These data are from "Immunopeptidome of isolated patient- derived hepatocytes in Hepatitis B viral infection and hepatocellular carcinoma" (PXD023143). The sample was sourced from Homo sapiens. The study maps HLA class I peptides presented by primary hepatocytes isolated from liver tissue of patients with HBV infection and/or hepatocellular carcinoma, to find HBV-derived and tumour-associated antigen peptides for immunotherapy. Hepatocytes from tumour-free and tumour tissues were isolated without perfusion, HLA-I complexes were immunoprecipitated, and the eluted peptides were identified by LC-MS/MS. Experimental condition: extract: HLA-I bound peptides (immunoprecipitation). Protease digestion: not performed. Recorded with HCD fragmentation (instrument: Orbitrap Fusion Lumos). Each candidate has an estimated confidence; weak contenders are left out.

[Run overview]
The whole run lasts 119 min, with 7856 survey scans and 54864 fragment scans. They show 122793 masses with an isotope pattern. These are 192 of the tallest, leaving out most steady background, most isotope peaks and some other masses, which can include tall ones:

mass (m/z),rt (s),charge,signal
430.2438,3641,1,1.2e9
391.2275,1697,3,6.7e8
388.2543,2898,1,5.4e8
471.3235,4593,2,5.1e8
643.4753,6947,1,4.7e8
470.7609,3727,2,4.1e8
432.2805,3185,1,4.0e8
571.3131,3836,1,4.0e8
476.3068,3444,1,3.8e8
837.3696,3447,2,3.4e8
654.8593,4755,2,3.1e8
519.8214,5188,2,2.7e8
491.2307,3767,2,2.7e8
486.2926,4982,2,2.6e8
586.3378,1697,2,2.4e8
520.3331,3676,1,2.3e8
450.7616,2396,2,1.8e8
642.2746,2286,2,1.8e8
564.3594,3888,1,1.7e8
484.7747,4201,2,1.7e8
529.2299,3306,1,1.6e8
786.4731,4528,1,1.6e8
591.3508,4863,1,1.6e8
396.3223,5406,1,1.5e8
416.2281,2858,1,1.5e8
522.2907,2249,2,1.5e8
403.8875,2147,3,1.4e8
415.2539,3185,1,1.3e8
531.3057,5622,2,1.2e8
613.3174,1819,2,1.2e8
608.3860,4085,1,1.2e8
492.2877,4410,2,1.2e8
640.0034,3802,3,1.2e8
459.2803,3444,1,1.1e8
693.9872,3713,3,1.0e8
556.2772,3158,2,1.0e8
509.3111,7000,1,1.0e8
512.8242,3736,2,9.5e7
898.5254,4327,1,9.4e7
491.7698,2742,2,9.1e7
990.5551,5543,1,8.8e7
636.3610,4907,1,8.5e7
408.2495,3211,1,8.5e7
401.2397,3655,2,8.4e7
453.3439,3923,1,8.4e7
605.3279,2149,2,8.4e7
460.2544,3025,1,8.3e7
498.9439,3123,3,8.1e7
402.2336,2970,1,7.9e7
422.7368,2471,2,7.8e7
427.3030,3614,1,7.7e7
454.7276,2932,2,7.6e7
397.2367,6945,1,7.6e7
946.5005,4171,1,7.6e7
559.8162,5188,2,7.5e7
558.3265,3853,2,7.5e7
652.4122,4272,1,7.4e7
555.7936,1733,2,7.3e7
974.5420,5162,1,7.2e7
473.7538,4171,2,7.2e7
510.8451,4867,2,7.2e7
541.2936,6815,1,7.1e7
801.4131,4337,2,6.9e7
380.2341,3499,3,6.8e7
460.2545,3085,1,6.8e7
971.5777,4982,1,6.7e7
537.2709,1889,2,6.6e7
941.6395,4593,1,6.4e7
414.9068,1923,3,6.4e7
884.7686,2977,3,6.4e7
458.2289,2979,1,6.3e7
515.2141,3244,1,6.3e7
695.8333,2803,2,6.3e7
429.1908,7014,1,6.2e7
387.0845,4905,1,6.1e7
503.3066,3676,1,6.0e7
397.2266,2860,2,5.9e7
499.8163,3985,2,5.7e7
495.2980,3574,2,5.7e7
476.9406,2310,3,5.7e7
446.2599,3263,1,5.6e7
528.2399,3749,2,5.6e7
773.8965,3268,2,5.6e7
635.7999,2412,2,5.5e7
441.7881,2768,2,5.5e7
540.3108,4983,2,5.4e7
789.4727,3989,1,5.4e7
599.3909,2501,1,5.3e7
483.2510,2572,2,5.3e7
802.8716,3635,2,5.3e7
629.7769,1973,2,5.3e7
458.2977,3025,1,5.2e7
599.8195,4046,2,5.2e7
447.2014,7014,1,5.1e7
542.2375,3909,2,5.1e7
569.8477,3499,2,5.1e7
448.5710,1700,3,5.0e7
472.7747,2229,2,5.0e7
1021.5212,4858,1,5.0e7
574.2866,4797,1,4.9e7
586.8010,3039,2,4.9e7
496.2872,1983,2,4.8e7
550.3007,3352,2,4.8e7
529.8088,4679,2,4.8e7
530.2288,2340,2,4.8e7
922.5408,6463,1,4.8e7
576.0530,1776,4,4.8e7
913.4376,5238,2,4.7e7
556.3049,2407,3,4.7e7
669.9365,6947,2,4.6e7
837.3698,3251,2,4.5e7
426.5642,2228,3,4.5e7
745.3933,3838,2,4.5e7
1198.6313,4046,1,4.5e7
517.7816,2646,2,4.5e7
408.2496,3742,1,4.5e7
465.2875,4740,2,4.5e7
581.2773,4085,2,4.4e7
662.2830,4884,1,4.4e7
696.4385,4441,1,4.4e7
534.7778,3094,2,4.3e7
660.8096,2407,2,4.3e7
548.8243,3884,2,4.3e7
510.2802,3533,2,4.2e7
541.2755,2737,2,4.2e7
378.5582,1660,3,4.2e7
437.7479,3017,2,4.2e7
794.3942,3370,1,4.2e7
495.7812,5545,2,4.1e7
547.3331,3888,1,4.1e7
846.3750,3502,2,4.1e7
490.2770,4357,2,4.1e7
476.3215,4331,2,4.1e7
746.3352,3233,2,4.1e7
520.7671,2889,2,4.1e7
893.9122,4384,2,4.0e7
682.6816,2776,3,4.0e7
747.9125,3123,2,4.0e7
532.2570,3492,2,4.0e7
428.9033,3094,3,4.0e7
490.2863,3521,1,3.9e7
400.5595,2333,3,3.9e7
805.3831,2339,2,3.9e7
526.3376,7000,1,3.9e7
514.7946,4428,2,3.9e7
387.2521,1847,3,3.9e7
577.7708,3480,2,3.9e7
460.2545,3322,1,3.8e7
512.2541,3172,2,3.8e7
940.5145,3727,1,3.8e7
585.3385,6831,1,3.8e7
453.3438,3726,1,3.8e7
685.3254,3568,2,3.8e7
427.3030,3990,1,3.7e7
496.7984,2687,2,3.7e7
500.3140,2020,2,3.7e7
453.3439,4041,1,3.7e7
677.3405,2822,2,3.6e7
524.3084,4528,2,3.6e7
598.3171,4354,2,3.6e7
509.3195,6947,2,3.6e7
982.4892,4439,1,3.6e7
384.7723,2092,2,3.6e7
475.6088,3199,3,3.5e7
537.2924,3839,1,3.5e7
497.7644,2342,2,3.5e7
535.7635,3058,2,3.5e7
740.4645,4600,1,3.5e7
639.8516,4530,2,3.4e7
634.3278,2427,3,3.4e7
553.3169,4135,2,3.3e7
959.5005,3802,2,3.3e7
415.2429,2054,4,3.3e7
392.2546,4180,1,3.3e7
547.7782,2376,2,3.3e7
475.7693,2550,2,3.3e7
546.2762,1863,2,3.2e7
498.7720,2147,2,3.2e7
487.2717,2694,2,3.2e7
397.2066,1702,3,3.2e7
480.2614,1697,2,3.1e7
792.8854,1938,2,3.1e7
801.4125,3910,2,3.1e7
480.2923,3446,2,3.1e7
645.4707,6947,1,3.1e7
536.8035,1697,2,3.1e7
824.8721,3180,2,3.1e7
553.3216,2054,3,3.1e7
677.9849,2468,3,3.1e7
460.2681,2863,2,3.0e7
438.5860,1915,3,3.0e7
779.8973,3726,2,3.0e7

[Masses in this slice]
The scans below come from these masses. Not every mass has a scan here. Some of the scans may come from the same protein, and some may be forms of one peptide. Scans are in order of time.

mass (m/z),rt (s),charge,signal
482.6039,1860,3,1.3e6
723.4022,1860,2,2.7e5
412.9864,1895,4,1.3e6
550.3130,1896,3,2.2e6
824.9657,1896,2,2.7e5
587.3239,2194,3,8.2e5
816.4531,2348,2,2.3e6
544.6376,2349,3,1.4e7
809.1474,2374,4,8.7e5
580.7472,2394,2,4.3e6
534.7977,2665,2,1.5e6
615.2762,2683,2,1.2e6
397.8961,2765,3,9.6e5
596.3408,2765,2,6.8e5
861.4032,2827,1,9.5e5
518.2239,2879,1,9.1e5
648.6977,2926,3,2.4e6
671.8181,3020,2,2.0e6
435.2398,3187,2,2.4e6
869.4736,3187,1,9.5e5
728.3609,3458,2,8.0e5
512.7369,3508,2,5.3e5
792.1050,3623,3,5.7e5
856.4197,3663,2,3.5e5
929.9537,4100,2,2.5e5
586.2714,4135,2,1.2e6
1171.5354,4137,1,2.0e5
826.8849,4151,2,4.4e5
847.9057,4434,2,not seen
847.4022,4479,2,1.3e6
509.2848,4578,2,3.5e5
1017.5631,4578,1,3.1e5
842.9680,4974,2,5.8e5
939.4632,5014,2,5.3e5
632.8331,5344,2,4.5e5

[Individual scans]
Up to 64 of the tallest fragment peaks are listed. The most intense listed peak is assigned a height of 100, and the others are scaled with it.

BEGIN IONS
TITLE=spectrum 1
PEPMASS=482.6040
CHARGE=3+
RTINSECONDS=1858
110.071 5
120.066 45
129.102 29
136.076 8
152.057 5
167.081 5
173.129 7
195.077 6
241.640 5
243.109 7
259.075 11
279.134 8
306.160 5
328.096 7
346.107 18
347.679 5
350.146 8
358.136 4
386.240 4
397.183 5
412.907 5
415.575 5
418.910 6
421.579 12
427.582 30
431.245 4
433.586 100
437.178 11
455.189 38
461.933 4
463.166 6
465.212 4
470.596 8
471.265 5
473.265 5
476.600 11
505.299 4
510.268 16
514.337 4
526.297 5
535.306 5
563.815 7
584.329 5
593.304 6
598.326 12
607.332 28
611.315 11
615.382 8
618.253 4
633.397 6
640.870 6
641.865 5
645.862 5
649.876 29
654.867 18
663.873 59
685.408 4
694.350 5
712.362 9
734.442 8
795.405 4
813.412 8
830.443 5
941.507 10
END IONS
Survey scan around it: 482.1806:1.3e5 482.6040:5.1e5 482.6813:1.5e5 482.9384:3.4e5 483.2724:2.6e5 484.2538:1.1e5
Likeliest peptide: (-17.03)-QERITTTKKGSIT
Assignment confidence: confident, 99%
Also possible: none close
From: ATP synthase F(1) complex subunit beta, mitochondrial (ATP5F1B, P06576)
What each peak is: 120.066 = y1, 505.299 = y5, 633.397 = y6, 734.442 = y7, 397.183 = b3, 510.268 = b4, 611.315 = b5, 306.160 = b5^2+, 712.362 = b6, 813.412 = b7, 941.507 = b8, 535.306 = b9^2+, 563.815 = b10^2+, 607.332 = b11^2+, 663.873 = b12^2+, 615.382 = y6-H2O, 593.304 = b5-H2O, 694.350 = b6-H2O, 347.679 = b6-H2O^2+, 795.405 = b7-H2O, 526.297 = b9-H2O^2+, 598.326 = b11-H2O^2+, 654.867 = b12-H2O^2+, 476.600 = prec-H2O^3+, 386.240 = int(KGSI)

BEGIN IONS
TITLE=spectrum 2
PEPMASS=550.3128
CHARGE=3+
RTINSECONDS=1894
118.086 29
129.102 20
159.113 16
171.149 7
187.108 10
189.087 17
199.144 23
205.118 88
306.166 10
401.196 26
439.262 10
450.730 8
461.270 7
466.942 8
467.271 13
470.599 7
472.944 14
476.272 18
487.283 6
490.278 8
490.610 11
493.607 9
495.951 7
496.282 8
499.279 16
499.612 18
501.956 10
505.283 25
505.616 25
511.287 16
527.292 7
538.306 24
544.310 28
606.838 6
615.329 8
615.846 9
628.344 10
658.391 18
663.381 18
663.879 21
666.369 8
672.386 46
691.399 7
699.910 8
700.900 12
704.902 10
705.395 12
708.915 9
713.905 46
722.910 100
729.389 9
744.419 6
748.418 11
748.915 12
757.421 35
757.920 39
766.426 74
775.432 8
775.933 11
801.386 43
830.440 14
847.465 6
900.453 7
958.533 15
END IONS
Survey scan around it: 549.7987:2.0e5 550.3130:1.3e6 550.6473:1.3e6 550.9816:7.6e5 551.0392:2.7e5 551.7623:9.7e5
Likeliest peptide: QERITTTKKGSITSV
Assignment confidence: confident, 99%
Also possible: none close
From: ATP synthase F(1) complex subunit beta, mitochondrial (ATP5F1B, P06576)
What each peak is: 118.086 = y1, 205.118 = y2, 306.166 = y3, 691.399 = y7, 527.292 = b4, 628.344 = b5, 729.389 = b6, 830.440 = b7, 958.533 = b8, 615.846 = b11^2+, 672.386 = b12^2+, 722.910 = b13^2+, 766.426 = b14^2+, 187.108 = y2-H2O, 606.838 = b11-H2O^2+, 663.381 = b12-H2O^2+, 663.879 = b12-NH3^2+, 713.905 = b13-H2O^2+, 757.421 = b14-H2O^2+, 757.920 = b14-NH3^2+, 544.310 = prec-H2O^3+, 189.087 = int(TS)

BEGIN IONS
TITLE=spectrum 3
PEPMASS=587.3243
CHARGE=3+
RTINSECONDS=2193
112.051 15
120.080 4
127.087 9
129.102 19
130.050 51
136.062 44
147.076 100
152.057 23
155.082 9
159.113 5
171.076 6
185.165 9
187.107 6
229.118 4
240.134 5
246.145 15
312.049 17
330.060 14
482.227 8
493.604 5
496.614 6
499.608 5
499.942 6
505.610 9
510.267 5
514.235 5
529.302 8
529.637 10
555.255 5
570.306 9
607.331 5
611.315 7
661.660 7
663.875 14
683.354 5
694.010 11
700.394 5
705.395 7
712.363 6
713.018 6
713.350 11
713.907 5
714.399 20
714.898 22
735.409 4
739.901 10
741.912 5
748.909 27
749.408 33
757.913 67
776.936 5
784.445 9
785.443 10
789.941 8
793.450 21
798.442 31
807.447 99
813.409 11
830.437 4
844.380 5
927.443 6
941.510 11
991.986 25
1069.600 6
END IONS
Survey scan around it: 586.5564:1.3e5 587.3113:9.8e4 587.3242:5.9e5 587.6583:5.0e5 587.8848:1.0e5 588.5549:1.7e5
Relative to scan 1, this peptide measures about 314.16 Da heavier. The peaks in common include scan 1's b4, b5, b6, b7, b8, b11^2+ and b12^2+.
Likeliest peptide: (-17.03)-QERITTTKKGSITSVQ
Assignment confidence: confident, 99%
Also possible: none close
From: ATP synthase F(1) complex subunit beta, mitochondrial (ATP5F1B, P06576)
What each peak is: 147.076 = y1, 246.145 = y2, 510.267 = b4, 611.315 = b5, 712.363 = b6, 813.409 = b7, 941.510 = b8, 1069.600 = b9, 607.331 = b11^2+, 663.875 = b12^2+, 714.399 = b13^2+, 757.913 = b14^2+, 807.447 = b15^2+, 130.050 = y1-NH3, 229.118 = y2-NH3, 529.302 = y5-H2O, 705.395 = b13-H2O^2+, 748.909 = b14-H2O^2+, 798.442 = b15-H2O^2+, 159.113 = int(SV-CO), 187.107 = int(SV), 714.898 = b13^2+ isotope, 749.408 = b14-H2O^2+ isotope

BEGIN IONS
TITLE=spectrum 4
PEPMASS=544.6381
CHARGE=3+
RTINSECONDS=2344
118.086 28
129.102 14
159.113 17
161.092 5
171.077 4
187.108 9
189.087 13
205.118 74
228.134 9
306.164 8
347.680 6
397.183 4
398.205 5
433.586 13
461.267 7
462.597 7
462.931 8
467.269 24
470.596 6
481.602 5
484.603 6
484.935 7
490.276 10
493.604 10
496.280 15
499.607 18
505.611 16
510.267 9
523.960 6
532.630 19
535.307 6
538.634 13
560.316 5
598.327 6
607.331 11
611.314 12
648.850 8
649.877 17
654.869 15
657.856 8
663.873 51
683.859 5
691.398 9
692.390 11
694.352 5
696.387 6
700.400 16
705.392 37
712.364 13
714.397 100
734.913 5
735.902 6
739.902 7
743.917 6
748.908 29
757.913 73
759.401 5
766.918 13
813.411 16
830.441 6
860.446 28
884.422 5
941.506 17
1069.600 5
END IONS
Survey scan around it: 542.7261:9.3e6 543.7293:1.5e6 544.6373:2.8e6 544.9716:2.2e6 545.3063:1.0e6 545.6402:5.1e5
Compared with scan 2, this peptide measures about 17.02 Da lighter. Recurring here: that scan's y1, y2, y3 and y7. Moved by the same mass: that scan's b4 to 510.267, b5 to 611.314, b6 to 712.364, b7 to 813.411, b8 to 941.506.
Likeliest peptide: (-17.03)-QERITTTKKGSITSV
Assignment confidence: confident, 99%
Also possible: none close
From: ATP synthase F(1) complex subunit beta, mitochondrial (ATP5F1B, P06576)
What each peak is: 118.086 = y1, 205.118 = y2, 306.164 = y3, 691.398 = y7, 397.183 = b3, 510.267 = b4, 611.314 = b5, 712.364 = b6, 813.411 = b7, 941.506 = b8, 1069.600 = b9, 535.307 = b9^2+, 607.331 = b11^2+, 663.873 = b12^2+, 714.397 = b13^2+, 757.913 = b14^2+, 187.108 = y2-H2O, 694.352 = b6-H2O, 347.680 = b6-H2O^2+, 398.205 = b7-H2O^2+, 598.327 = b11-H2O^2+, 654.869 = b12-H2O^2+, 705.392 = b13-H2O^2+, 748.908 = b14-H2O^2+, 538.634 = prec-H2O^3+, 161.092 = int(TS-CO), 171.077 = int(TS-H2O), 189.087 = int(TS)

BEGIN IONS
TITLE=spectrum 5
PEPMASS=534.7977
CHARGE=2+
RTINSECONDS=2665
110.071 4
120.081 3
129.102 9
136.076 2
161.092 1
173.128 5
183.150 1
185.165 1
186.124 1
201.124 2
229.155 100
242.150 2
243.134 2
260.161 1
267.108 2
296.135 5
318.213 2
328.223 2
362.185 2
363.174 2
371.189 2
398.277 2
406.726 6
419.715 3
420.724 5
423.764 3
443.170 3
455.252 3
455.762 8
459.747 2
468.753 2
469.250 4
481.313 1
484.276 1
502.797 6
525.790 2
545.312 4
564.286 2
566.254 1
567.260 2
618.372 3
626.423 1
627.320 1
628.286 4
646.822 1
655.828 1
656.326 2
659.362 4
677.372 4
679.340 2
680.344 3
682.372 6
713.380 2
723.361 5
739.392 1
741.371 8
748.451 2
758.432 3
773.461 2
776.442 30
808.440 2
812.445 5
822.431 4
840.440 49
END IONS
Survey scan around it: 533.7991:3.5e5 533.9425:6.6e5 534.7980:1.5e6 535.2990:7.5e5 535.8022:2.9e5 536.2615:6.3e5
Likeliest peptide: TGHM(+15.99)GKLVPL
Assignment confidence: confident, 99%
Also possible: none close
From: ATP synthase F(1) complex subunit beta, mitochondrial (ATP5F1B, P06576)
What each peak is: 229.155 = y2, 328.223 = y3, 626.423 = y6, 773.461 = y7, 455.762 = y8^2+, 484.276 = y9^2+, 296.135 = b3, 443.170 = b4, 628.286 = b6, 741.371 = b7, 371.189 = b7^2+, 840.440 = b8, 420.724 = b8^2+, 469.250 = b9^2+, 423.764 = y8-CH4SO^2+, 564.286 = b6-CH4SO, 677.372 = b7-CH4SO, 723.361 = b7-H2O, 362.185 = b7-H2O^2+, 776.442 = b8-CH4SO, 822.431 = b8-H2O, 713.380 = a7, 812.445 = a8, 502.797 = prec-CH4SO^2+, 525.790 = prec-H2O^2+, 186.124 = int(GK), 398.277 = int(GKLV), 110.071 = imm H

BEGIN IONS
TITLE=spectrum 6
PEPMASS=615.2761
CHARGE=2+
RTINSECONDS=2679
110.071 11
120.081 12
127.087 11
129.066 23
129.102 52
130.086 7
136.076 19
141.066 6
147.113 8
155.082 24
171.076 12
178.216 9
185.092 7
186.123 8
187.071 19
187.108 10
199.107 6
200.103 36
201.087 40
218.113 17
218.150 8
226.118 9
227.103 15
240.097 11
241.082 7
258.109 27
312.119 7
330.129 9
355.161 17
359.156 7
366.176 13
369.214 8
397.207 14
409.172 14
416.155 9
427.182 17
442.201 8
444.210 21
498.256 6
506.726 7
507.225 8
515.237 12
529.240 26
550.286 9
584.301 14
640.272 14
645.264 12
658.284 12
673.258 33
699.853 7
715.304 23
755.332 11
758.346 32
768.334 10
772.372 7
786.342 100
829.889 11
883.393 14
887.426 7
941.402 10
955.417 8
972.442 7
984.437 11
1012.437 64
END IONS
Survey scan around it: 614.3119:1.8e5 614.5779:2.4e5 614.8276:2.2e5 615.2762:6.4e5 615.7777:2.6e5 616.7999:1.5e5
Likeliest peptide: AGEYDHLPEQA
Assignment confidence: confident, 99%
Also possible: none close
From: ATP synthase F(1) complex subunit beta, mitochondrial (ATP5F1B, P06576)
What each peak is: 218.113 = y2, 444.210 = y4, 972.442 = y8, 129.066 = b2, 258.109 = b3, 673.258 = b6, 786.342 = b7, 883.393 = b8, 442.201 = b8^2+, 1012.437 = b9, 506.726 = b9^2+, 200.103 = y2-H2O, 201.087 = y2-NH3, 330.129 = y3-NH3, 427.182 = y4-NH3, 955.417 = y8-NH3, 240.097 = b3-H2O, 768.334 = b7-H2O, 645.264 = a6, 758.346 = a7, 984.437 = a9, 187.071 = int(GE), 199.107 = int(PE-CO), 227.103 = int(PE), 355.161 = int(PEQ), 366.176 = int(DHL), 416.155 = int(YDH), 529.240 = int(YDHL), 110.071 = imm H, 136.076 = imm Y, 507.225 = b9^2+ isotope

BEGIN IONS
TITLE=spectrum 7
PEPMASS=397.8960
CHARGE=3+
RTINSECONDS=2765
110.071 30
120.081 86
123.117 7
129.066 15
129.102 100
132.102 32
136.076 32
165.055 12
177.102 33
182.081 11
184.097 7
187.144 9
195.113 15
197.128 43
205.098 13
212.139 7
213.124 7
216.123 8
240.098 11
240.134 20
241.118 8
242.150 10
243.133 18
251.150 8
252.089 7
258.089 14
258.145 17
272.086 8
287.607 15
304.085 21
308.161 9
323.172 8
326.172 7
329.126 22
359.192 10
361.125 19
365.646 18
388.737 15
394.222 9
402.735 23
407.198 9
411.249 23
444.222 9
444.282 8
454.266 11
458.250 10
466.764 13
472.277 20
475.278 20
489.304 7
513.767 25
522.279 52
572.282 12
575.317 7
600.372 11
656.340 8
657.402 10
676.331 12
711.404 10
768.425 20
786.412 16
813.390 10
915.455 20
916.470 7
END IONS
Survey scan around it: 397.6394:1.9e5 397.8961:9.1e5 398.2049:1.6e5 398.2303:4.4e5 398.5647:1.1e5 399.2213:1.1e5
Likeliest peptide: KETIKGFQQI
Assignment confidence: confident, 99%
Also possible: none close
From: ATP synthase F(1) complex subunit beta, mitochondrial (ATP5F1B, P06576)
What each peak is: 132.102 = y1, 258.145 = b2, 359.192 = b3, 472.277 = b4, 600.372 = b5, 402.735 = b7^2+, 466.764 = b8^2+, 242.150 = y2-H2O, 243.133 = y2-NH3, 240.134 = b2-H2O, 241.118 = b2-NH3, 454.266 = b4-H2O, 394.222 = b7-NH3^2+, 458.250 = b8-NH3^2+, 522.279 = b9-NH3^2+, 444.282 = a4, 120.081 = imm F

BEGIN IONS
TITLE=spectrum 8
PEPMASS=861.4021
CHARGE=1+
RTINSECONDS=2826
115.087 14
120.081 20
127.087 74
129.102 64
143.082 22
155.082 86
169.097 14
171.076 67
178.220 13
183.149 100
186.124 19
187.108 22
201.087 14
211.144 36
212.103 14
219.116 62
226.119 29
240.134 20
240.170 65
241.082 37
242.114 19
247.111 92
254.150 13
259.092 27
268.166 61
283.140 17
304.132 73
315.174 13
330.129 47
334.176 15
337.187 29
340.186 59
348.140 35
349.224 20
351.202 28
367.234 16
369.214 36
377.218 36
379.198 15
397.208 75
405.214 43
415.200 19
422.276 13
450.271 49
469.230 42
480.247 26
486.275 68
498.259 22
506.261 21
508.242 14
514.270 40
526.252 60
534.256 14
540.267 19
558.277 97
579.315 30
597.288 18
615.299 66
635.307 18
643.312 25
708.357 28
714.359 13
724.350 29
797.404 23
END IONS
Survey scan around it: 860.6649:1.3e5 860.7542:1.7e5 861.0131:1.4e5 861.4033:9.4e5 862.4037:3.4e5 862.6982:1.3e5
Likeliest peptide: M(+15.99)VGPIEEA
Assignment confidence: confident, 99%
Also possible: none close
From: ATP synthase F(1) complex subunit beta, mitochondrial (ATP5F1B, P06576)
What each peak is: 348.140 = y3, 558.277 = y5, 615.299 = y6, 247.111 = b2, 304.132 = b3, 514.270 = b5, 643.312 = b6, 201.087 = y2-H2O, 330.129 = y3-H2O, 540.267 = y5-H2O, 597.288 = y6-H2O, 240.134 = b3-CH4SO, 337.187 = b4-CH4SO, 450.271 = b5-CH4SO, 579.315 = b6-CH4SO, 708.357 = b7-CH4SO, 219.116 = a2, 486.275 = a5, 797.404 = prec-CH4SO, 254.150 = int(VGP), 268.166 = int(GPI), 340.186 = int(PIE), 367.234 = int(VGPI), 397.208 = int(GPIE), 469.230 = int(PIEE)

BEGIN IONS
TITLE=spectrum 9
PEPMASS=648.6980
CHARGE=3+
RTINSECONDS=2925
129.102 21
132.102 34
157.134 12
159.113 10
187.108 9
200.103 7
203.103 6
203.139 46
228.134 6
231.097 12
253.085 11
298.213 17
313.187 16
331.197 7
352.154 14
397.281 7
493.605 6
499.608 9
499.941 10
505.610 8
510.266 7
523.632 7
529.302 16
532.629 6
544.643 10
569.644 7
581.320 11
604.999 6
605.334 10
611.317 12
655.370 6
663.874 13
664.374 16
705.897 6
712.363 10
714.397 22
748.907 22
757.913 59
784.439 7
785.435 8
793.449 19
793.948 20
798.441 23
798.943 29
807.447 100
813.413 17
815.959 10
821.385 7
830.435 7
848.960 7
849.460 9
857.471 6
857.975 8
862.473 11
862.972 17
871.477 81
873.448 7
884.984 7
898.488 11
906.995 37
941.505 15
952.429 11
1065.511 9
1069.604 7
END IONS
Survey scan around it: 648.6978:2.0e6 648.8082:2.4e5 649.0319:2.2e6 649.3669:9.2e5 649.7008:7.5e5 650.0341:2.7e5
Relative to scan 3, this peptide measures about 184.12 Da heavier. Shared peaks include that scan's b6, b7, b8, b9, b12^2+, b13^2+, b14^2+ and b15^2+. Moved by the same mass: scan 3's y1 to 331.197 (y3 here).
Likeliest peptide: (-17.03)-QERITTTKKGSITSVQAI
Assignment confidence: confident, 99%
Also possible: none close
From: ATP synthase F(1) complex subunit beta, mitochondrial (ATP5F1B, P06576)
What each peak is: 132.102 = y1, 203.139 = y2, 331.197 = y3, 510.266 = b4, 611.317 = b5, 712.363 = b6, 813.413 = b7, 941.505 = b8, 1069.604 = b9, 663.874 = b12^2+, 714.397 = b13^2+, 757.913 = b14^2+, 807.447 = b15^2+, 871.477 = b16^2+, 906.995 = b17^2+, 313.187 = y3-H2O, 857.471 = y9-H2O, 748.907 = b14-H2O^2+, 798.441 = b15-H2O^2+, 862.473 = b16-H2O^2+, 898.488 = b17-NH3^2+, 159.113 = int(SV-CO), 187.108 = int(SV), 200.103 = int(QA), 203.103 = int(TT), 228.134 = int(VQ), 664.374 = b12^2+ isotope, 798.943 = b15-H2O^2+ isotope, 862.972 = b16-H2O^2+ isotope

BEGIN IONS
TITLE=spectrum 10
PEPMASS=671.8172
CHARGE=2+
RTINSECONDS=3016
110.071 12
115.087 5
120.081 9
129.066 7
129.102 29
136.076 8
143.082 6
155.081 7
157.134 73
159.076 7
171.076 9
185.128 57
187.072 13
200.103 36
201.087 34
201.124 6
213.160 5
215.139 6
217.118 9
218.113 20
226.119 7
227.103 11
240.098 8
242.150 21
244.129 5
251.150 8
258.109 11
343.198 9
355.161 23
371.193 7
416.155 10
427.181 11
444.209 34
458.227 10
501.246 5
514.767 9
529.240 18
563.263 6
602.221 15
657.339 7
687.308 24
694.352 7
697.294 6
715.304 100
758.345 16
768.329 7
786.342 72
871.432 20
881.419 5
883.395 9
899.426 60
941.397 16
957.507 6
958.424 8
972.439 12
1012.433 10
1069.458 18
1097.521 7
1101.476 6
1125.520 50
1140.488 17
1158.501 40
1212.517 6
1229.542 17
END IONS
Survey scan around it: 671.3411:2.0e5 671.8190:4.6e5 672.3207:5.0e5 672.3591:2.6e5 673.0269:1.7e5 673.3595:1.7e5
Compared with scan 6, the neutral mass is about 113.08 Da heavier. Shared peaks include that scan's y2, y4 and y8. Shifted by that mass: scan 6's b2 to 242.150 (b3 here), b3 to 371.193 (b4 here), b6 to 786.342 (b7 here), b7 to 899.426 (b8 here), b9 to 1125.520 (b10 here).
Likeliest peptide: LAGEYDHLPEQA
Assignment confidence: confident, 99%
Also possible: none close
From: ATP synthase F(1) complex subunit beta, mitochondrial (ATP5F1B, P06576)
What each peak is: 218.113 = y2, 444.209 = y4, 694.352 = y6, 972.439 = y8, 1101.476 = y9, 1158.501 = y10, 1229.542 = y11, 185.128 = b2, 242.150 = b3, 371.193 = b4, 786.342 = b7, 899.426 = b8, 1125.520 = b10, 563.263 = b10^2+, 200.103 = y2-H2O, 201.087 = y2-NH3, 427.181 = y4-NH3, 1140.488 = y10-H2O, 1212.517 = y11-NH3, 768.329 = b7-H2O, 881.419 = b8-H2O, 157.134 = a2, 343.198 = a4, 758.345 = a7, 871.432 = a8, 1097.521 = a10, 129.066 = int(AG), 159.076 = int(GE-CO), 187.072 = int(GE), 227.103 = int(PE), 240.098 = int(EQ-H2O), 251.150 = int(HL), 258.109 = int(EQ), 355.161 = int(PEQ), 416.155 = int(YDH), 529.240 = int(YDHL), 110.071 = imm H, 136.076 = imm Y

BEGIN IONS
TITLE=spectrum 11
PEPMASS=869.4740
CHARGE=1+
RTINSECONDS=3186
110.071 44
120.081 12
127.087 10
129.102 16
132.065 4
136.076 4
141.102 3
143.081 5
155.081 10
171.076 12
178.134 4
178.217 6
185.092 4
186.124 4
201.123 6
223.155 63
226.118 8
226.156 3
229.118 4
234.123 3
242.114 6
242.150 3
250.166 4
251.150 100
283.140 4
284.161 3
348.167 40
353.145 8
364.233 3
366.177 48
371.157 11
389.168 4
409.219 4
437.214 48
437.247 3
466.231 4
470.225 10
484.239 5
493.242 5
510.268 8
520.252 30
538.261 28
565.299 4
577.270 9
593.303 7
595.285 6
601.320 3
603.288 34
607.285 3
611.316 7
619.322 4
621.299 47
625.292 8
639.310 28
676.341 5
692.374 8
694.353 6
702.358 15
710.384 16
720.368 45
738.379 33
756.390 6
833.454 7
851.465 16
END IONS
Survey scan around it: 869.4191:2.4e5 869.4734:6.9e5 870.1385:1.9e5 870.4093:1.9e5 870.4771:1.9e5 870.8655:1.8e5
Likeliest peptide: HLDATTVL
Assignment confidence: confident, 98%
Also possible: none close
From: ATP synthase F(1) complex subunit beta, mitochondrial (ATP5F1B, P06576)
What each peak is: 251.150 = b2, 366.177 = b3, 437.214 = b4, 538.261 = b5, 639.310 = b6, 738.379 = b7, 601.320 = y6-H2O, 520.252 = b5-H2O, 621.299 = b6-H2O, 720.368 = b7-H2O, 223.155 = a2, 409.219 = a4, 510.268 = a5, 611.316 = a6, 710.384 = a7, 851.465 = prec-H2O, 201.123 = int(TV), 229.118 = int(LD), 389.168 = int(DATT), 110.071 = imm H

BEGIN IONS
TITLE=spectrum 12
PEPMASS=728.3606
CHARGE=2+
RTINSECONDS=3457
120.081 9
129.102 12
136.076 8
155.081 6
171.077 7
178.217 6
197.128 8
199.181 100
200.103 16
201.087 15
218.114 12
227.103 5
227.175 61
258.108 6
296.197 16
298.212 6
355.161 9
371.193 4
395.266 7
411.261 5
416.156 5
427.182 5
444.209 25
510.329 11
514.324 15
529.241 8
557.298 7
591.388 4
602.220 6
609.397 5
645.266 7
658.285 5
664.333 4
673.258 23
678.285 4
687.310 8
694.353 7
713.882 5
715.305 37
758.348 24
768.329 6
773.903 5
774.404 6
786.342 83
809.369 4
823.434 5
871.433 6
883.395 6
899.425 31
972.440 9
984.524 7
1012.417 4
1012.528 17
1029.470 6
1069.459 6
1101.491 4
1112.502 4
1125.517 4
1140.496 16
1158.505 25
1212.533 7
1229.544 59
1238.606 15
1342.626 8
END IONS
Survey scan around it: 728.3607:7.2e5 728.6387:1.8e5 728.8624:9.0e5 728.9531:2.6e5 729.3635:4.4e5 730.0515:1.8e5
Against scan 10, the neutral mass is about 113.09 Da heavier. The peaks in common include scan 10's y2, y4, y6, y8, y9, y10 and y11. Moved by the same mass: that scan's b2 to 298.212 (b3 here), b7 to 899.425 (b8 here), b10 to 1238.606 (b11 here).
Likeliest peptide: ILAGEYDHLPEQA
Assignment confidence: confident, 99%
Also possible: none close
From: ATP synthase F(1) complex subunit beta, mitochondrial (ATP5F1B, P06576)
What each peak is: 218.114 = y2, 444.209 = y4, 557.298 = y5, 694.353 = y6, 972.440 = y8, 1101.491 = y9, 1158.505 = y10, 1229.544 = y11, 1342.626 = y12, 227.175 = b2, 298.212 = b3, 899.425 = b8, 1238.606 = b11, 200.103 = y2-H2O, 201.087 = y2-NH3, 427.182 = y4-NH3, 1140.496 = y10-H2O, 199.181 = a2, 871.433 = a8, 227.103 = int(PE), 258.108 = int(EQ), 355.161 = int(PEQ), 371.193 = int(LAGE), 416.156 = int(YDH), 529.241 = int(YDHL), 136.076 = imm Y

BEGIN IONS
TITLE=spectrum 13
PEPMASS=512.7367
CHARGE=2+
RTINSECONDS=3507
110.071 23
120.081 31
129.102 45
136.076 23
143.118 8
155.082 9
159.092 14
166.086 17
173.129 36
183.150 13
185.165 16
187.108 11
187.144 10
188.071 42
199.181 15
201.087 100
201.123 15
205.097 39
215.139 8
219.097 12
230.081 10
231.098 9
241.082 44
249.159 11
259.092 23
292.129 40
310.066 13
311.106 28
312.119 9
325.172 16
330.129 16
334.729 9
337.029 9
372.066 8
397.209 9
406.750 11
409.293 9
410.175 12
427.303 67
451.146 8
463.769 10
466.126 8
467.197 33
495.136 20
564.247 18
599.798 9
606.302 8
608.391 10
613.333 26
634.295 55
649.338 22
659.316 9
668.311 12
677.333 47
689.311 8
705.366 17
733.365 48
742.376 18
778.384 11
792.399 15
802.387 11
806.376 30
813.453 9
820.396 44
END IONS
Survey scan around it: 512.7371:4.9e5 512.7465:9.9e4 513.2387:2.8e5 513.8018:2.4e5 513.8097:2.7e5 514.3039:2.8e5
Compared with scan 8, the neutral mass is about 163.06 Da heavier. Shifted by that mass: that scan's b2 to 410.175 (b3 here), b3 to 467.197 (b4 here), b5 to 677.333 (b6 here), b6 to 806.376 (b7 here).
Likeliest peptide: YM(+15.99)VGPIEEA
Assignment confidence: confident, 99%
Also possible: none close
From: ATP synthase F(1) complex subunit beta, mitochondrial (ATP5F1B, P06576)
What each peak is: 219.097 = y2, 311.106 = b2, 410.175 = b3, 467.197 = b4, 564.247 = b5, 677.333 = b6, 806.376 = b7, 201.087 = y2-H2O, 330.129 = y3-H2O, 613.333 = b6-CH4SO, 659.316 = b6-H2O, 742.376 = b7-CH4SO, 649.338 = a6, 778.384 = a7, 397.209 = int(GPIE), 136.076 = imm Y

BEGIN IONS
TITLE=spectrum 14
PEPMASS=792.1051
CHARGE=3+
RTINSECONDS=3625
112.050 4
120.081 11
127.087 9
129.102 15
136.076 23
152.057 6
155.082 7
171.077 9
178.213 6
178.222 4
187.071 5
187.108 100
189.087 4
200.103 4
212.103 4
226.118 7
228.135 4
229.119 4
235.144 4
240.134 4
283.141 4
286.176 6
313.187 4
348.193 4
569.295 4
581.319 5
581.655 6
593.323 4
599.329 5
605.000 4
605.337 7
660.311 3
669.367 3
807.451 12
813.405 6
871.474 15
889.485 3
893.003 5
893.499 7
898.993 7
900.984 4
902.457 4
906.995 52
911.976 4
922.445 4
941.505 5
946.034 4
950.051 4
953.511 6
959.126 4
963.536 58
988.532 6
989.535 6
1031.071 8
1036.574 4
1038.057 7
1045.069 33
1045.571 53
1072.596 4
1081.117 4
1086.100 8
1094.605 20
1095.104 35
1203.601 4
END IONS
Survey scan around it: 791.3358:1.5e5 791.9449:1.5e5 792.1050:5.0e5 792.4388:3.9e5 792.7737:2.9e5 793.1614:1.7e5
Relative to scan 9, the neutral mass is about 430.22 Da heavier. Shared peaks include scan 9's b7, b8, b15^2+, b16^2+ and b17^2+.
Likeliest peptide: (-17.03)-QERITTTKKGSITSVQAIYVPA
Assignment confidence: fairly confident, 90%
Also possible: none close
From: ATP synthase F(1) complex subunit beta, mitochondrial (ATP5F1B, P06576)
What each peak is: 187.108 = y2, 286.176 = y3, 813.405 = b7, 941.505 = b8, 807.451 = b15^2+, 871.474 = b16^2+, 906.995 = b17^2+, 963.536 = b18^2+, 1045.069 = b19^2+, 1094.605 = b20^2+, 171.077 = int(TS-H2O), 189.087 = int(TS), 200.103 = int(QA), 228.135 = int(VQ), 313.187 = int(QAI), 348.193 = int(AIY), 136.076 = imm Y, 1045.571 = b19^2+ isotope, 1095.104 = b20^2+ isotope

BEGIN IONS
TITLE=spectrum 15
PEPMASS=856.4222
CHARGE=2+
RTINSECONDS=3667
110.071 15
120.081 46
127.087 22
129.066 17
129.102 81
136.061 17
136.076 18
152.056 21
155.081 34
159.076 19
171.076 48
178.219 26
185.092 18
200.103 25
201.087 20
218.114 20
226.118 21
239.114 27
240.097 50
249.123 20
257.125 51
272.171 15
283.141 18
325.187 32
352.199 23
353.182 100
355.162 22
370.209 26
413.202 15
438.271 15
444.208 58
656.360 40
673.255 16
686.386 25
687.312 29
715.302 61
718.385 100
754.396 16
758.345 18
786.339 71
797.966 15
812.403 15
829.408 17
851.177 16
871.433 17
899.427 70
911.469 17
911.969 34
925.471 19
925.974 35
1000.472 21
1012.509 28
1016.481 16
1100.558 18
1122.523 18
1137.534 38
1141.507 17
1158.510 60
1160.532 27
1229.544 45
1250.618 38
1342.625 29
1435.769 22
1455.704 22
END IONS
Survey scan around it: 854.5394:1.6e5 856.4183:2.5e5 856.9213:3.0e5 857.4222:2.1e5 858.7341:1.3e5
Relative to scan 12, this peptide measures about 256.12 Da heavier. Shared peaks include scan 12's y2, y4, y10, y11 and y12.
Likeliest peptide: QQILAGEYDHLPEQA
Assignment confidence: fairly confident, 90%
Also possible: none close
From: ATP synthase F(1) complex subunit beta, mitochondrial (ATP5F1B, P06576)
What each peak is: 218.114 = y2, 444.208 = y4, 1158.510 = y10, 1229.544 = y11, 1342.625 = y12, 1455.704 = y13, 257.125 = b2, 370.209 = b3, 200.103 = y2-H2O, 201.087 = y2-NH3, 239.114 = b2-H2O, 240.097 = b2-NH3, 352.199 = b3-H2O, 353.182 = b3-NH3, 1000.472 = b9-H2O, 1137.534 = b10-H2O, 1250.618 = b11-H2O, 355.162 = int(PEQ), 110.071 = imm H, 136.076 = imm Y

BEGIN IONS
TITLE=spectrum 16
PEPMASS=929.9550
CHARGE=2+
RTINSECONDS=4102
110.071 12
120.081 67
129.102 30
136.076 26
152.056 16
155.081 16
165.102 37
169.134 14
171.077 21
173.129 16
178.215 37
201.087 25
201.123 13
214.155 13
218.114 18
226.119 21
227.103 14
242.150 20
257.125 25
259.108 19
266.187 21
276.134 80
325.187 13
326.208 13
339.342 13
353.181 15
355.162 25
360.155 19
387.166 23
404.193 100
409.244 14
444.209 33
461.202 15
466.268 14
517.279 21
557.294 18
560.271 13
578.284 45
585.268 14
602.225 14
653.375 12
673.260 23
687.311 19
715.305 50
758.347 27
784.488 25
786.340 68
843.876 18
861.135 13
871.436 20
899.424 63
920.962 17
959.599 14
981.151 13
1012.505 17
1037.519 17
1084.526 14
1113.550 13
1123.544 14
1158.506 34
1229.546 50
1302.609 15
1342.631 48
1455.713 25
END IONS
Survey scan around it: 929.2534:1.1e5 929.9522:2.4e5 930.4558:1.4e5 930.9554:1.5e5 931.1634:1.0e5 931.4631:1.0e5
Against scan 15, the neutral mass is about 147.07 Da heavier. The peaks in common include scan 15's y2, y4, y10, y11, y12 and y13. Shifted by that mass: scan 15's b2 to 404.193 (b3 here), b3 to 517.279 (b4 here).
Likeliest peptide: FQQILAGEYDHLPEQA
Assignment confidence: confident, 99%
Also possible: none close
From: ATP synthase F(1) complex subunit beta, mitochondrial (ATP5F1B, P06576)
What each peak is: 218.114 = y2, 444.209 = y4, 557.294 = y5, 1158.506 = y10, 1229.546 = y11, 1342.631 = y12, 1455.713 = y13, 276.134 = b2, 404.193 = b3, 517.279 = b4, 1302.609 = b11, 201.087 = y2-NH3, 259.108 = b2-NH3, 387.166 = b3-NH3, 242.150 = int(LAG), 355.162 = int(PEQ), 110.071 = imm H, 120.081 = imm F, 136.076 = imm Y

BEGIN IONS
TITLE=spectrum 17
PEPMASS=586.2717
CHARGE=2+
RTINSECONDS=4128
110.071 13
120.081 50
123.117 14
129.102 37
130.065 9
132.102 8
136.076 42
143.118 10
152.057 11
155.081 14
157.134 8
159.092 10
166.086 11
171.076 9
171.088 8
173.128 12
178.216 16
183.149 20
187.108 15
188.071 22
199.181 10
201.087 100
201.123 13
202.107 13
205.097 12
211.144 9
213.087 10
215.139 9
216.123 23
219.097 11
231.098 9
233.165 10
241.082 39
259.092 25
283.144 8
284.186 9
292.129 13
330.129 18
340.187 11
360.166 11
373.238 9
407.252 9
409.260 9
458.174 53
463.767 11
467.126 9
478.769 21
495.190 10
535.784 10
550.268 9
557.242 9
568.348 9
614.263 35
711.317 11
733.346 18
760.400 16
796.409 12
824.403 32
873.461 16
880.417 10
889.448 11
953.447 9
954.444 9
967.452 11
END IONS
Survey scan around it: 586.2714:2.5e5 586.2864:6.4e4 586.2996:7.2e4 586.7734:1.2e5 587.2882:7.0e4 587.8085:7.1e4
Relative to scan 13, the neutral mass is about 147.07 Da heavier. Shared peaks include that scan's y2. Shifted by that mass: scan 13's b2 to 458.174 (b3 here), b3 to 557.242 (b4 here), b4 to 614.263 (b5 here), b5 to 711.317 (b6 here), b6 to 824.403 (b7 here).
Likeliest peptide: FYM(+15.99)VGPIEEA
Assignment confidence: confident, 99%
Also possible: none close
From: ATP synthase F(1) complex subunit beta, mitochondrial (ATP5F1B, P06576)
What each peak is: 219.097 = y2, 458.174 = b3, 557.242 = b4, 614.263 = b5, 711.317 = b6, 824.403 = b7, 953.447 = b8, 201.087 = y2-H2O, 330.129 = y3-H2O, 550.268 = b5-CH4SO, 760.400 = b7-CH4SO, 889.448 = b8-CH4SO, 283.144 = a2, 796.409 = a7, 340.187 = int(PIE), 120.081 = imm F, 136.076 = imm Y, 954.444 = b8 isotope

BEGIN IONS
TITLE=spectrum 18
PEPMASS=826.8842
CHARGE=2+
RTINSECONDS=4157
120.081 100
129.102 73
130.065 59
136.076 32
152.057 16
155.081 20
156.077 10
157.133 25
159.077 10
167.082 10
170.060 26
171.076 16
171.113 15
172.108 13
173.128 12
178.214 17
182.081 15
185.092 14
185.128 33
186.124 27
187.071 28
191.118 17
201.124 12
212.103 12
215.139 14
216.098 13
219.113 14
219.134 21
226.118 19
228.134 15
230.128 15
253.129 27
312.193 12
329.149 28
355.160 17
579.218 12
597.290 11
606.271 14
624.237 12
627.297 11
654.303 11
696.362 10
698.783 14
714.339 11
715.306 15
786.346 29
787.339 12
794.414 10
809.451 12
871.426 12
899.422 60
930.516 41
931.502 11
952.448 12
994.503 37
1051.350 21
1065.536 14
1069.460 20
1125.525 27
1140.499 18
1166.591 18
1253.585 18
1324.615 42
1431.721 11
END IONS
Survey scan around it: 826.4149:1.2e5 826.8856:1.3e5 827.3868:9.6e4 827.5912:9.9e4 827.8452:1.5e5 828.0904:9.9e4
Compared with scan 10, the neutral mass is about 310.13 Da heavier. The peaks in common include scan 10's b2, b7, b8 and b10.
Likeliest peptide: LAGEYDHLPEQAFY
Assignment confidence: confident, 99%
Also possible: none close
From: ATP synthase F(1) complex subunit beta, mitochondrial (ATP5F1B, P06576)
What each peak is: 182.081 = y1, 329.149 = y2, 185.128 = b2, 786.346 = b7, 899.422 = b8, 1125.525 = b10, 1253.585 = b11, 627.297 = b11^2+, 1324.615 = b12, 654.303 = b12-NH3^2+, 157.133 = a2, 871.426 = a8, 355.160 = int(PEQ), 120.081 = imm F, 136.076 = imm Y

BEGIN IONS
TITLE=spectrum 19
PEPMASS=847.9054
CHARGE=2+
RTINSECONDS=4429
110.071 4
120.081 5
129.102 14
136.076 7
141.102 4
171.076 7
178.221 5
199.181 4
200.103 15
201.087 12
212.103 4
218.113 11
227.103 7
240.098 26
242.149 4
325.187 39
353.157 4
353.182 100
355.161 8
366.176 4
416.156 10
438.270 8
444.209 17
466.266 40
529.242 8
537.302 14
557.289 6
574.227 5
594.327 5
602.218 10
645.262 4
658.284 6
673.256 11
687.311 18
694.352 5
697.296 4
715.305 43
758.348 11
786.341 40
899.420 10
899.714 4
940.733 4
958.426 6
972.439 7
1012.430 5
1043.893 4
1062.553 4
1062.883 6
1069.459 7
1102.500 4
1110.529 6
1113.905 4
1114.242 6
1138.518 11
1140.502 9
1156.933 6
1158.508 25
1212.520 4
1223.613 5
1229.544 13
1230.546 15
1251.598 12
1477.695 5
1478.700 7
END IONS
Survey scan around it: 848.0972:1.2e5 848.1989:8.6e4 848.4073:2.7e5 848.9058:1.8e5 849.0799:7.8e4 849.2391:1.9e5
Relative to scan 15, the neutral mass is about 17.03 Da lighter. Shared peaks include scan 15's y2, y4, y10 and y11. Moved by the same mass: that scan's b2 to 240.098, b3 to 353.182.
Likeliest peptide: (-17.03)-QQILAGEYDHLPEQA
Assignment confidence: confident, 99%
Also possible: none close
From: ATP synthase F(1) complex subunit beta, mitochondrial (ATP5F1B, P06576)
What each peak is: 218.113 = y2, 444.209 = y4, 557.289 = y5, 694.352 = y6, 972.439 = y8, 1158.508 = y10, 1229.544 = y11, 240.098 = b2, 353.182 = b3, 466.266 = b4, 537.302 = b5, 594.327 = b6, 1138.518 = b10, 1251.598 = b11, 1477.695 = b13, 200.103 = y2-H2O, 201.087 = y2-NH3, 1140.502 = y10-H2O, 1212.520 = y11-NH3, 212.103 = a2, 325.187 = a3, 438.270 = a4, 1110.529 = a10, 1223.613 = a11, 227.103 = int(PE), 242.149 = int(QI), 355.161 = int(PEQ), 366.176 = int(DHL), 416.156 = int(YDH), 529.242 = int(YDHL), 110.071 = imm H, 136.076 = imm Y, 1230.546 = y11 isotope, 1478.700 = b13 isotope

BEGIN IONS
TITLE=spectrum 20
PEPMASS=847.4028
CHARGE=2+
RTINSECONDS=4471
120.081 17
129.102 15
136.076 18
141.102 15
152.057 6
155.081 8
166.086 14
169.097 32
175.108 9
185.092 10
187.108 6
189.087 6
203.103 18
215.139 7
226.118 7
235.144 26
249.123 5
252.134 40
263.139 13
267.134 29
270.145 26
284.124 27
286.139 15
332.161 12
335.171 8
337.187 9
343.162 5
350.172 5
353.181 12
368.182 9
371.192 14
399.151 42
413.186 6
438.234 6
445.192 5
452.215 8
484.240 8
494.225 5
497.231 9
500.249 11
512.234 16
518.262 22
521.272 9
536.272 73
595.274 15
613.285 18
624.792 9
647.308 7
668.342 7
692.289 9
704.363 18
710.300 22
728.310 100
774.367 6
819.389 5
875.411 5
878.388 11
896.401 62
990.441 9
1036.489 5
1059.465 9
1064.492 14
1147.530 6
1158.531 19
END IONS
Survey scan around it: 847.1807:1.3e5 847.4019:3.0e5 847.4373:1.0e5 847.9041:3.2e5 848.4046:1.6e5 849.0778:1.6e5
Likeliest peptide: YVPADDLTDPAPATTF
Assignment confidence: confident, 99%
Also possible: none close
From: ATP synthase F(1) complex subunit beta, mitochondrial (ATP5F1B, P06576)
What each peak is: 166.086 = y1, 267.134 = y2, 368.182 = y3, 536.272 = y5, 704.363 = y7, 819.389 = y8, 263.139 = b2, 774.367 = b7, 875.411 = b8, 990.441 = b9, 1158.531 = b11, 249.123 = y2-H2O, 350.172 = y3-H2O, 518.262 = y5-H2O, 235.144 = a2, 252.134 = int(PAT-H2O), 270.145 = int(PAT), 284.124 = int(PAD), 337.187 = int(PAPA), 371.192 = int(PATT), 399.151 = int(PADD), 438.234 = int(PAPAT), 445.192 = int(DDLT), 512.234 = int(PADDL), 613.285 = int(PADDLT), 120.081 = imm F, 136.076 = imm Y

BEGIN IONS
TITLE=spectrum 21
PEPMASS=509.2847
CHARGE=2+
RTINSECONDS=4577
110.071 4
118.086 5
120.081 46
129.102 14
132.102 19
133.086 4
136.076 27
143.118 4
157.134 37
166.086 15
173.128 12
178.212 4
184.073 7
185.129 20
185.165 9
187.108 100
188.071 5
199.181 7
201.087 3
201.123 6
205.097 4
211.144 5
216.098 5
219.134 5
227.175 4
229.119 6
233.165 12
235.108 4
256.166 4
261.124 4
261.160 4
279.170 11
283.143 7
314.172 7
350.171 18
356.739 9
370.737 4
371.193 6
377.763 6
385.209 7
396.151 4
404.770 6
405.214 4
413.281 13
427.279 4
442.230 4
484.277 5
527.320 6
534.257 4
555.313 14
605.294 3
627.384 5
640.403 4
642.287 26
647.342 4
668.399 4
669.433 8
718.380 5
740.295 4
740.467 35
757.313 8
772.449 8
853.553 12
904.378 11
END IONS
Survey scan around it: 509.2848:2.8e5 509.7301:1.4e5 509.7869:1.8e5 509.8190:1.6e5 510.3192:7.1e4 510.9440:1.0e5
Likeliest peptide: AIAELGIYPA
Assignment confidence: fairly confident, 90%
Also possible: none close
From: ATP synthase F(1) complex subunit beta, mitochondrial (ATP5F1B, P06576)
What each peak is: 187.108 = y2, 350.171 = y3, 185.129 = b2, 256.166 = b3, 385.209 = b4, 555.313 = b6, 668.399 = b7, 157.134 = a2, 527.320 = a6, 640.403 = a7, 314.172 = int(IAE), 371.193 = int(AELG), 136.076 = imm Y

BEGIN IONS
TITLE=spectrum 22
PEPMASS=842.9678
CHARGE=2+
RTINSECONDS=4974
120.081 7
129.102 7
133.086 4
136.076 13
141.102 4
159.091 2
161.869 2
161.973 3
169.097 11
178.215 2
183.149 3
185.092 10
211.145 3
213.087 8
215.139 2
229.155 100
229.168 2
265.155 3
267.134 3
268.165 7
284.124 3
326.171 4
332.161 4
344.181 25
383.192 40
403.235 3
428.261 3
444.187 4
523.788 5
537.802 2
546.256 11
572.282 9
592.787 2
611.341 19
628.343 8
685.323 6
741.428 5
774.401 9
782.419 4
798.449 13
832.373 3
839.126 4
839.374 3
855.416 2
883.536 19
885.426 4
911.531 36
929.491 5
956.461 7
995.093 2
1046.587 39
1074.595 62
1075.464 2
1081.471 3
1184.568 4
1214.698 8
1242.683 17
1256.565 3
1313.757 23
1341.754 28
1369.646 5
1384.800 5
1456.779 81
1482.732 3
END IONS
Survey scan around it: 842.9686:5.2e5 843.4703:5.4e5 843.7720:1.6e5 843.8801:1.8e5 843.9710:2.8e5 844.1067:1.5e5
Likeliest peptide: SRAIAELGIYPAVDPL
Assignment confidence: confident, 99%
Also possible: none close
From: ATP synthase F(1) complex subunit beta, mitochondrial (ATP5F1B, P06576)
What each peak is: 229.155 = y2, 344.181 = y3, 611.341 = y6, 774.401 = y7, 428.261 = b4, 628.343 = b6, 741.428 = b7, 798.449 = b8, 911.531 = b9, 1074.595 = b10, 537.802 = b10^2+, 1242.683 = b12, 1341.754 = b13, 1456.779 = b14, 211.145 = y2-H2O, 326.171 = y3-H2O, 883.536 = a9, 1313.757 = a13, 141.102 = int(PA-CO), 169.097 = int(PA), 185.092 = int(DP-CO), 213.087 = int(DP), 268.165 = int(PAV), 332.161 = int(YPA), 383.192 = int(PAVD), 136.076 = imm Y

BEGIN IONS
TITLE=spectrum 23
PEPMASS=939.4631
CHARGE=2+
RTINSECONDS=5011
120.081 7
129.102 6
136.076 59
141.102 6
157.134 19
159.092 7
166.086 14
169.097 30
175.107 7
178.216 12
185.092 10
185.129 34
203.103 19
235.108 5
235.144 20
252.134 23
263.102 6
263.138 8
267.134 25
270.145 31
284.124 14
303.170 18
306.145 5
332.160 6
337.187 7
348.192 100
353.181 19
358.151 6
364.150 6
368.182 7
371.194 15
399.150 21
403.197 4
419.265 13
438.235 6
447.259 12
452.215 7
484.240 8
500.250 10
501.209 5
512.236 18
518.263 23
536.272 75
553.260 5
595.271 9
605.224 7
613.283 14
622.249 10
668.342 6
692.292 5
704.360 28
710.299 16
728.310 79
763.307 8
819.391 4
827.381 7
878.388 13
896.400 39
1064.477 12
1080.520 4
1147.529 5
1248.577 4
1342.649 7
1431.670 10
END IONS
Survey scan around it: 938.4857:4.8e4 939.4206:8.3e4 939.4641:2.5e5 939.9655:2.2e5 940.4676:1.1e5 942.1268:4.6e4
Against scan 20, the neutral mass is about 184.12 Da heavier. Shared peaks include that scan's y1, y2, y3, y5, y7 and y8. Shifted by that mass: scan 20's b2 to 447.259 (b4 here), b11 to 1342.649 (b13 here).
Likeliest peptide: AIYVPADDLTDPAPATTF
Assignment confidence: confident, 99%
Also possible: none close
From: ATP synthase F(1) complex subunit beta, mitochondrial (ATP5F1B, P06576)
What each peak is: 166.086 = y1, 267.134 = y2, 368.182 = y3, 536.272 = y5, 704.360 = y7, 819.391 = y8, 1431.670 = y14, 185.129 = b2, 348.192 = b3, 447.259 = b4, 1342.649 = b13, 518.263 = y5-H2O, 157.134 = a2, 419.265 = a4, 141.102 = int(PA-CO), 169.097 = int(PA), 175.107 = int(TT-CO), 185.092 = int(TT-H2O), 203.103 = int(TT), 235.144 = int(YV-CO), 252.134 = int(PAT-H2O), 263.138 = int(YV), 270.145 = int(PAT), 284.124 = int(PAD), 337.187 = int(PAPA), 371.194 = int(PATT), 399.150 = int(PADD), 438.235 = int(PAPAT), 512.236 = int(PADDL), 613.283 = int(PADDLT), 120.081 = imm F, 136.076 = imm Y

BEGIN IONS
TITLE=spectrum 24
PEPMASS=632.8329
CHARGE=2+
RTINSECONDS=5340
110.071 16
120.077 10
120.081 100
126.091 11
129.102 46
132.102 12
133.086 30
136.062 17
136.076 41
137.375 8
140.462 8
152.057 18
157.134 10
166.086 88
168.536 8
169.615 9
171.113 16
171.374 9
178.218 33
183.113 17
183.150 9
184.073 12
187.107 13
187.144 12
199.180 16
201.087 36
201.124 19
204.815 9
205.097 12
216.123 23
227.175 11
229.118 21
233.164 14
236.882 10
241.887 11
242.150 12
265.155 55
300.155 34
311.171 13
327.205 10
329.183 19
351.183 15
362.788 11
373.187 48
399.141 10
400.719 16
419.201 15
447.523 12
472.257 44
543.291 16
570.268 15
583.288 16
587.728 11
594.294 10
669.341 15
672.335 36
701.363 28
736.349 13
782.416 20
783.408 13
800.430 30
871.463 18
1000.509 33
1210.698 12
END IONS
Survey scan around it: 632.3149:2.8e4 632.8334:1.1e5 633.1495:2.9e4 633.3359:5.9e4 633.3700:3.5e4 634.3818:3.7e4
Likeliest peptide: LSQPFQVAEVF
Assignment confidence: confident, 99%
Also possible: none close
From: ATP synthase F(1) complex subunit beta, mitochondrial (ATP5F1B, P06576)
What each peak is: 166.086 = y1, 265.155 = y2, 201.124 = b2, 329.183 = b3, 701.363 = b6, 800.430 = b7, 871.463 = b8, 1000.509 = b9, 183.113 = b2-H2O, 311.171 = b3-H2O, 782.416 = b7-H2O, 783.408 = b7-NH3, 300.155 = int(VAE), 373.187 = int(QPF), 472.257 = int(PFQV), 543.291 = int(PFQVA), 672.335 = int(PFQVAE), 120.081 = imm F

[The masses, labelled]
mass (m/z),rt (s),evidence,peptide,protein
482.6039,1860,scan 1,(-17.03)-QERITTTKKGSIT,ATP5F1B
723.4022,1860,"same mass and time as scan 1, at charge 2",(-17.03)-QERITTTKKGSIT,ATP5F1B
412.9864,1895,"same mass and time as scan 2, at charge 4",QERITTTKKGSITSV,ATP5F1B
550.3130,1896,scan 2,QERITTTKKGSITSV,ATP5F1B
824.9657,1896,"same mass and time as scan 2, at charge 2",QERITTTKKGSITSV,ATP5F1B
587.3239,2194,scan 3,(-17.03)-QERITTTKKGSITSVQ,ATP5F1B
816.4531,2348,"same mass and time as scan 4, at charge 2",(-17.03)-QERITTTKKGSITSV,ATP5F1B
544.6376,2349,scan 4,(-17.03)-QERITTTKKGSITSV,ATP5F1B
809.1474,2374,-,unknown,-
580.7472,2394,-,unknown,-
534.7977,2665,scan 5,TGHM(+15.99)GKLVPL,ATP5F1B
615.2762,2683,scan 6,AGEYDHLPEQA,ATP5F1B
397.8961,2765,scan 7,KETIKGFQQI,ATP5F1B
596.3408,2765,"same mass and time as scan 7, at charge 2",KETIKGFQQI,ATP5F1B
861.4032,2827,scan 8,M(+15.99)VGPIEEA,ATP5F1B
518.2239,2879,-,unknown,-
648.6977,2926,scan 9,(-17.03)-QERITTTKKGSITSVQAI,ATP5F1B
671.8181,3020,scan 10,LAGEYDHLPEQA,ATP5F1B
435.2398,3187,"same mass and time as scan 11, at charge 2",HLDATTVL,ATP5F1B
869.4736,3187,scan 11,HLDATTVL,ATP5F1B
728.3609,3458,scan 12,ILAGEYDHLPEQA,ATP5F1B
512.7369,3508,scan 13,YM(+15.99)VGPIEEA,ATP5F1B
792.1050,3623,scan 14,(-17.03)-QERITTTKKGSITSVQAIYVPA,ATP5F1B
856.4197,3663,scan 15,QQILAGEYDHLPEQA,ATP5F1B
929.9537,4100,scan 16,FQQILAGEYDHLPEQA,ATP5F1B
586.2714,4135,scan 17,FYM(+15.99)VGPIEEA,ATP5F1B
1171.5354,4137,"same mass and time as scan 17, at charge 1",FYM(+15.99)VGPIEEA,ATP5F1B
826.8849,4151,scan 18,LAGEYDHLPEQAFY,ATP5F1B
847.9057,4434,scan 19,(-17.03)-QQILAGEYDHLPEQA,ATP5F1B
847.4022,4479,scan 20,YVPADDLTDPAPATTF,ATP5F1B
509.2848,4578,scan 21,AIAELGIYPA,ATP5F1B
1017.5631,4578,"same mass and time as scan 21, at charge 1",AIAELGIYPA,ATP5F1B
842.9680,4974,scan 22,SRAIAELGIYPAVDPL,ATP5F1B
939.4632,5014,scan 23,AIYVPADDLTDPAPATTF,ATP5F1B
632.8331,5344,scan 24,LSQPFQVAEVF,ATP5F1B

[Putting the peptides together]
- Scans 1, 2, 3, 4, 5, 6, 7, 8, 9, 10, 11, 12, 13, 14, 15, 16, 17, 18, 19, 20, 21, 22, 23 and 24: 22 peptides of ATP synthase F(1) complex subunit beta, mitochondrial (ATP5F1B, P06576). These scans cover residues 343-376, 378-401 and 464-516 of its 529 residues.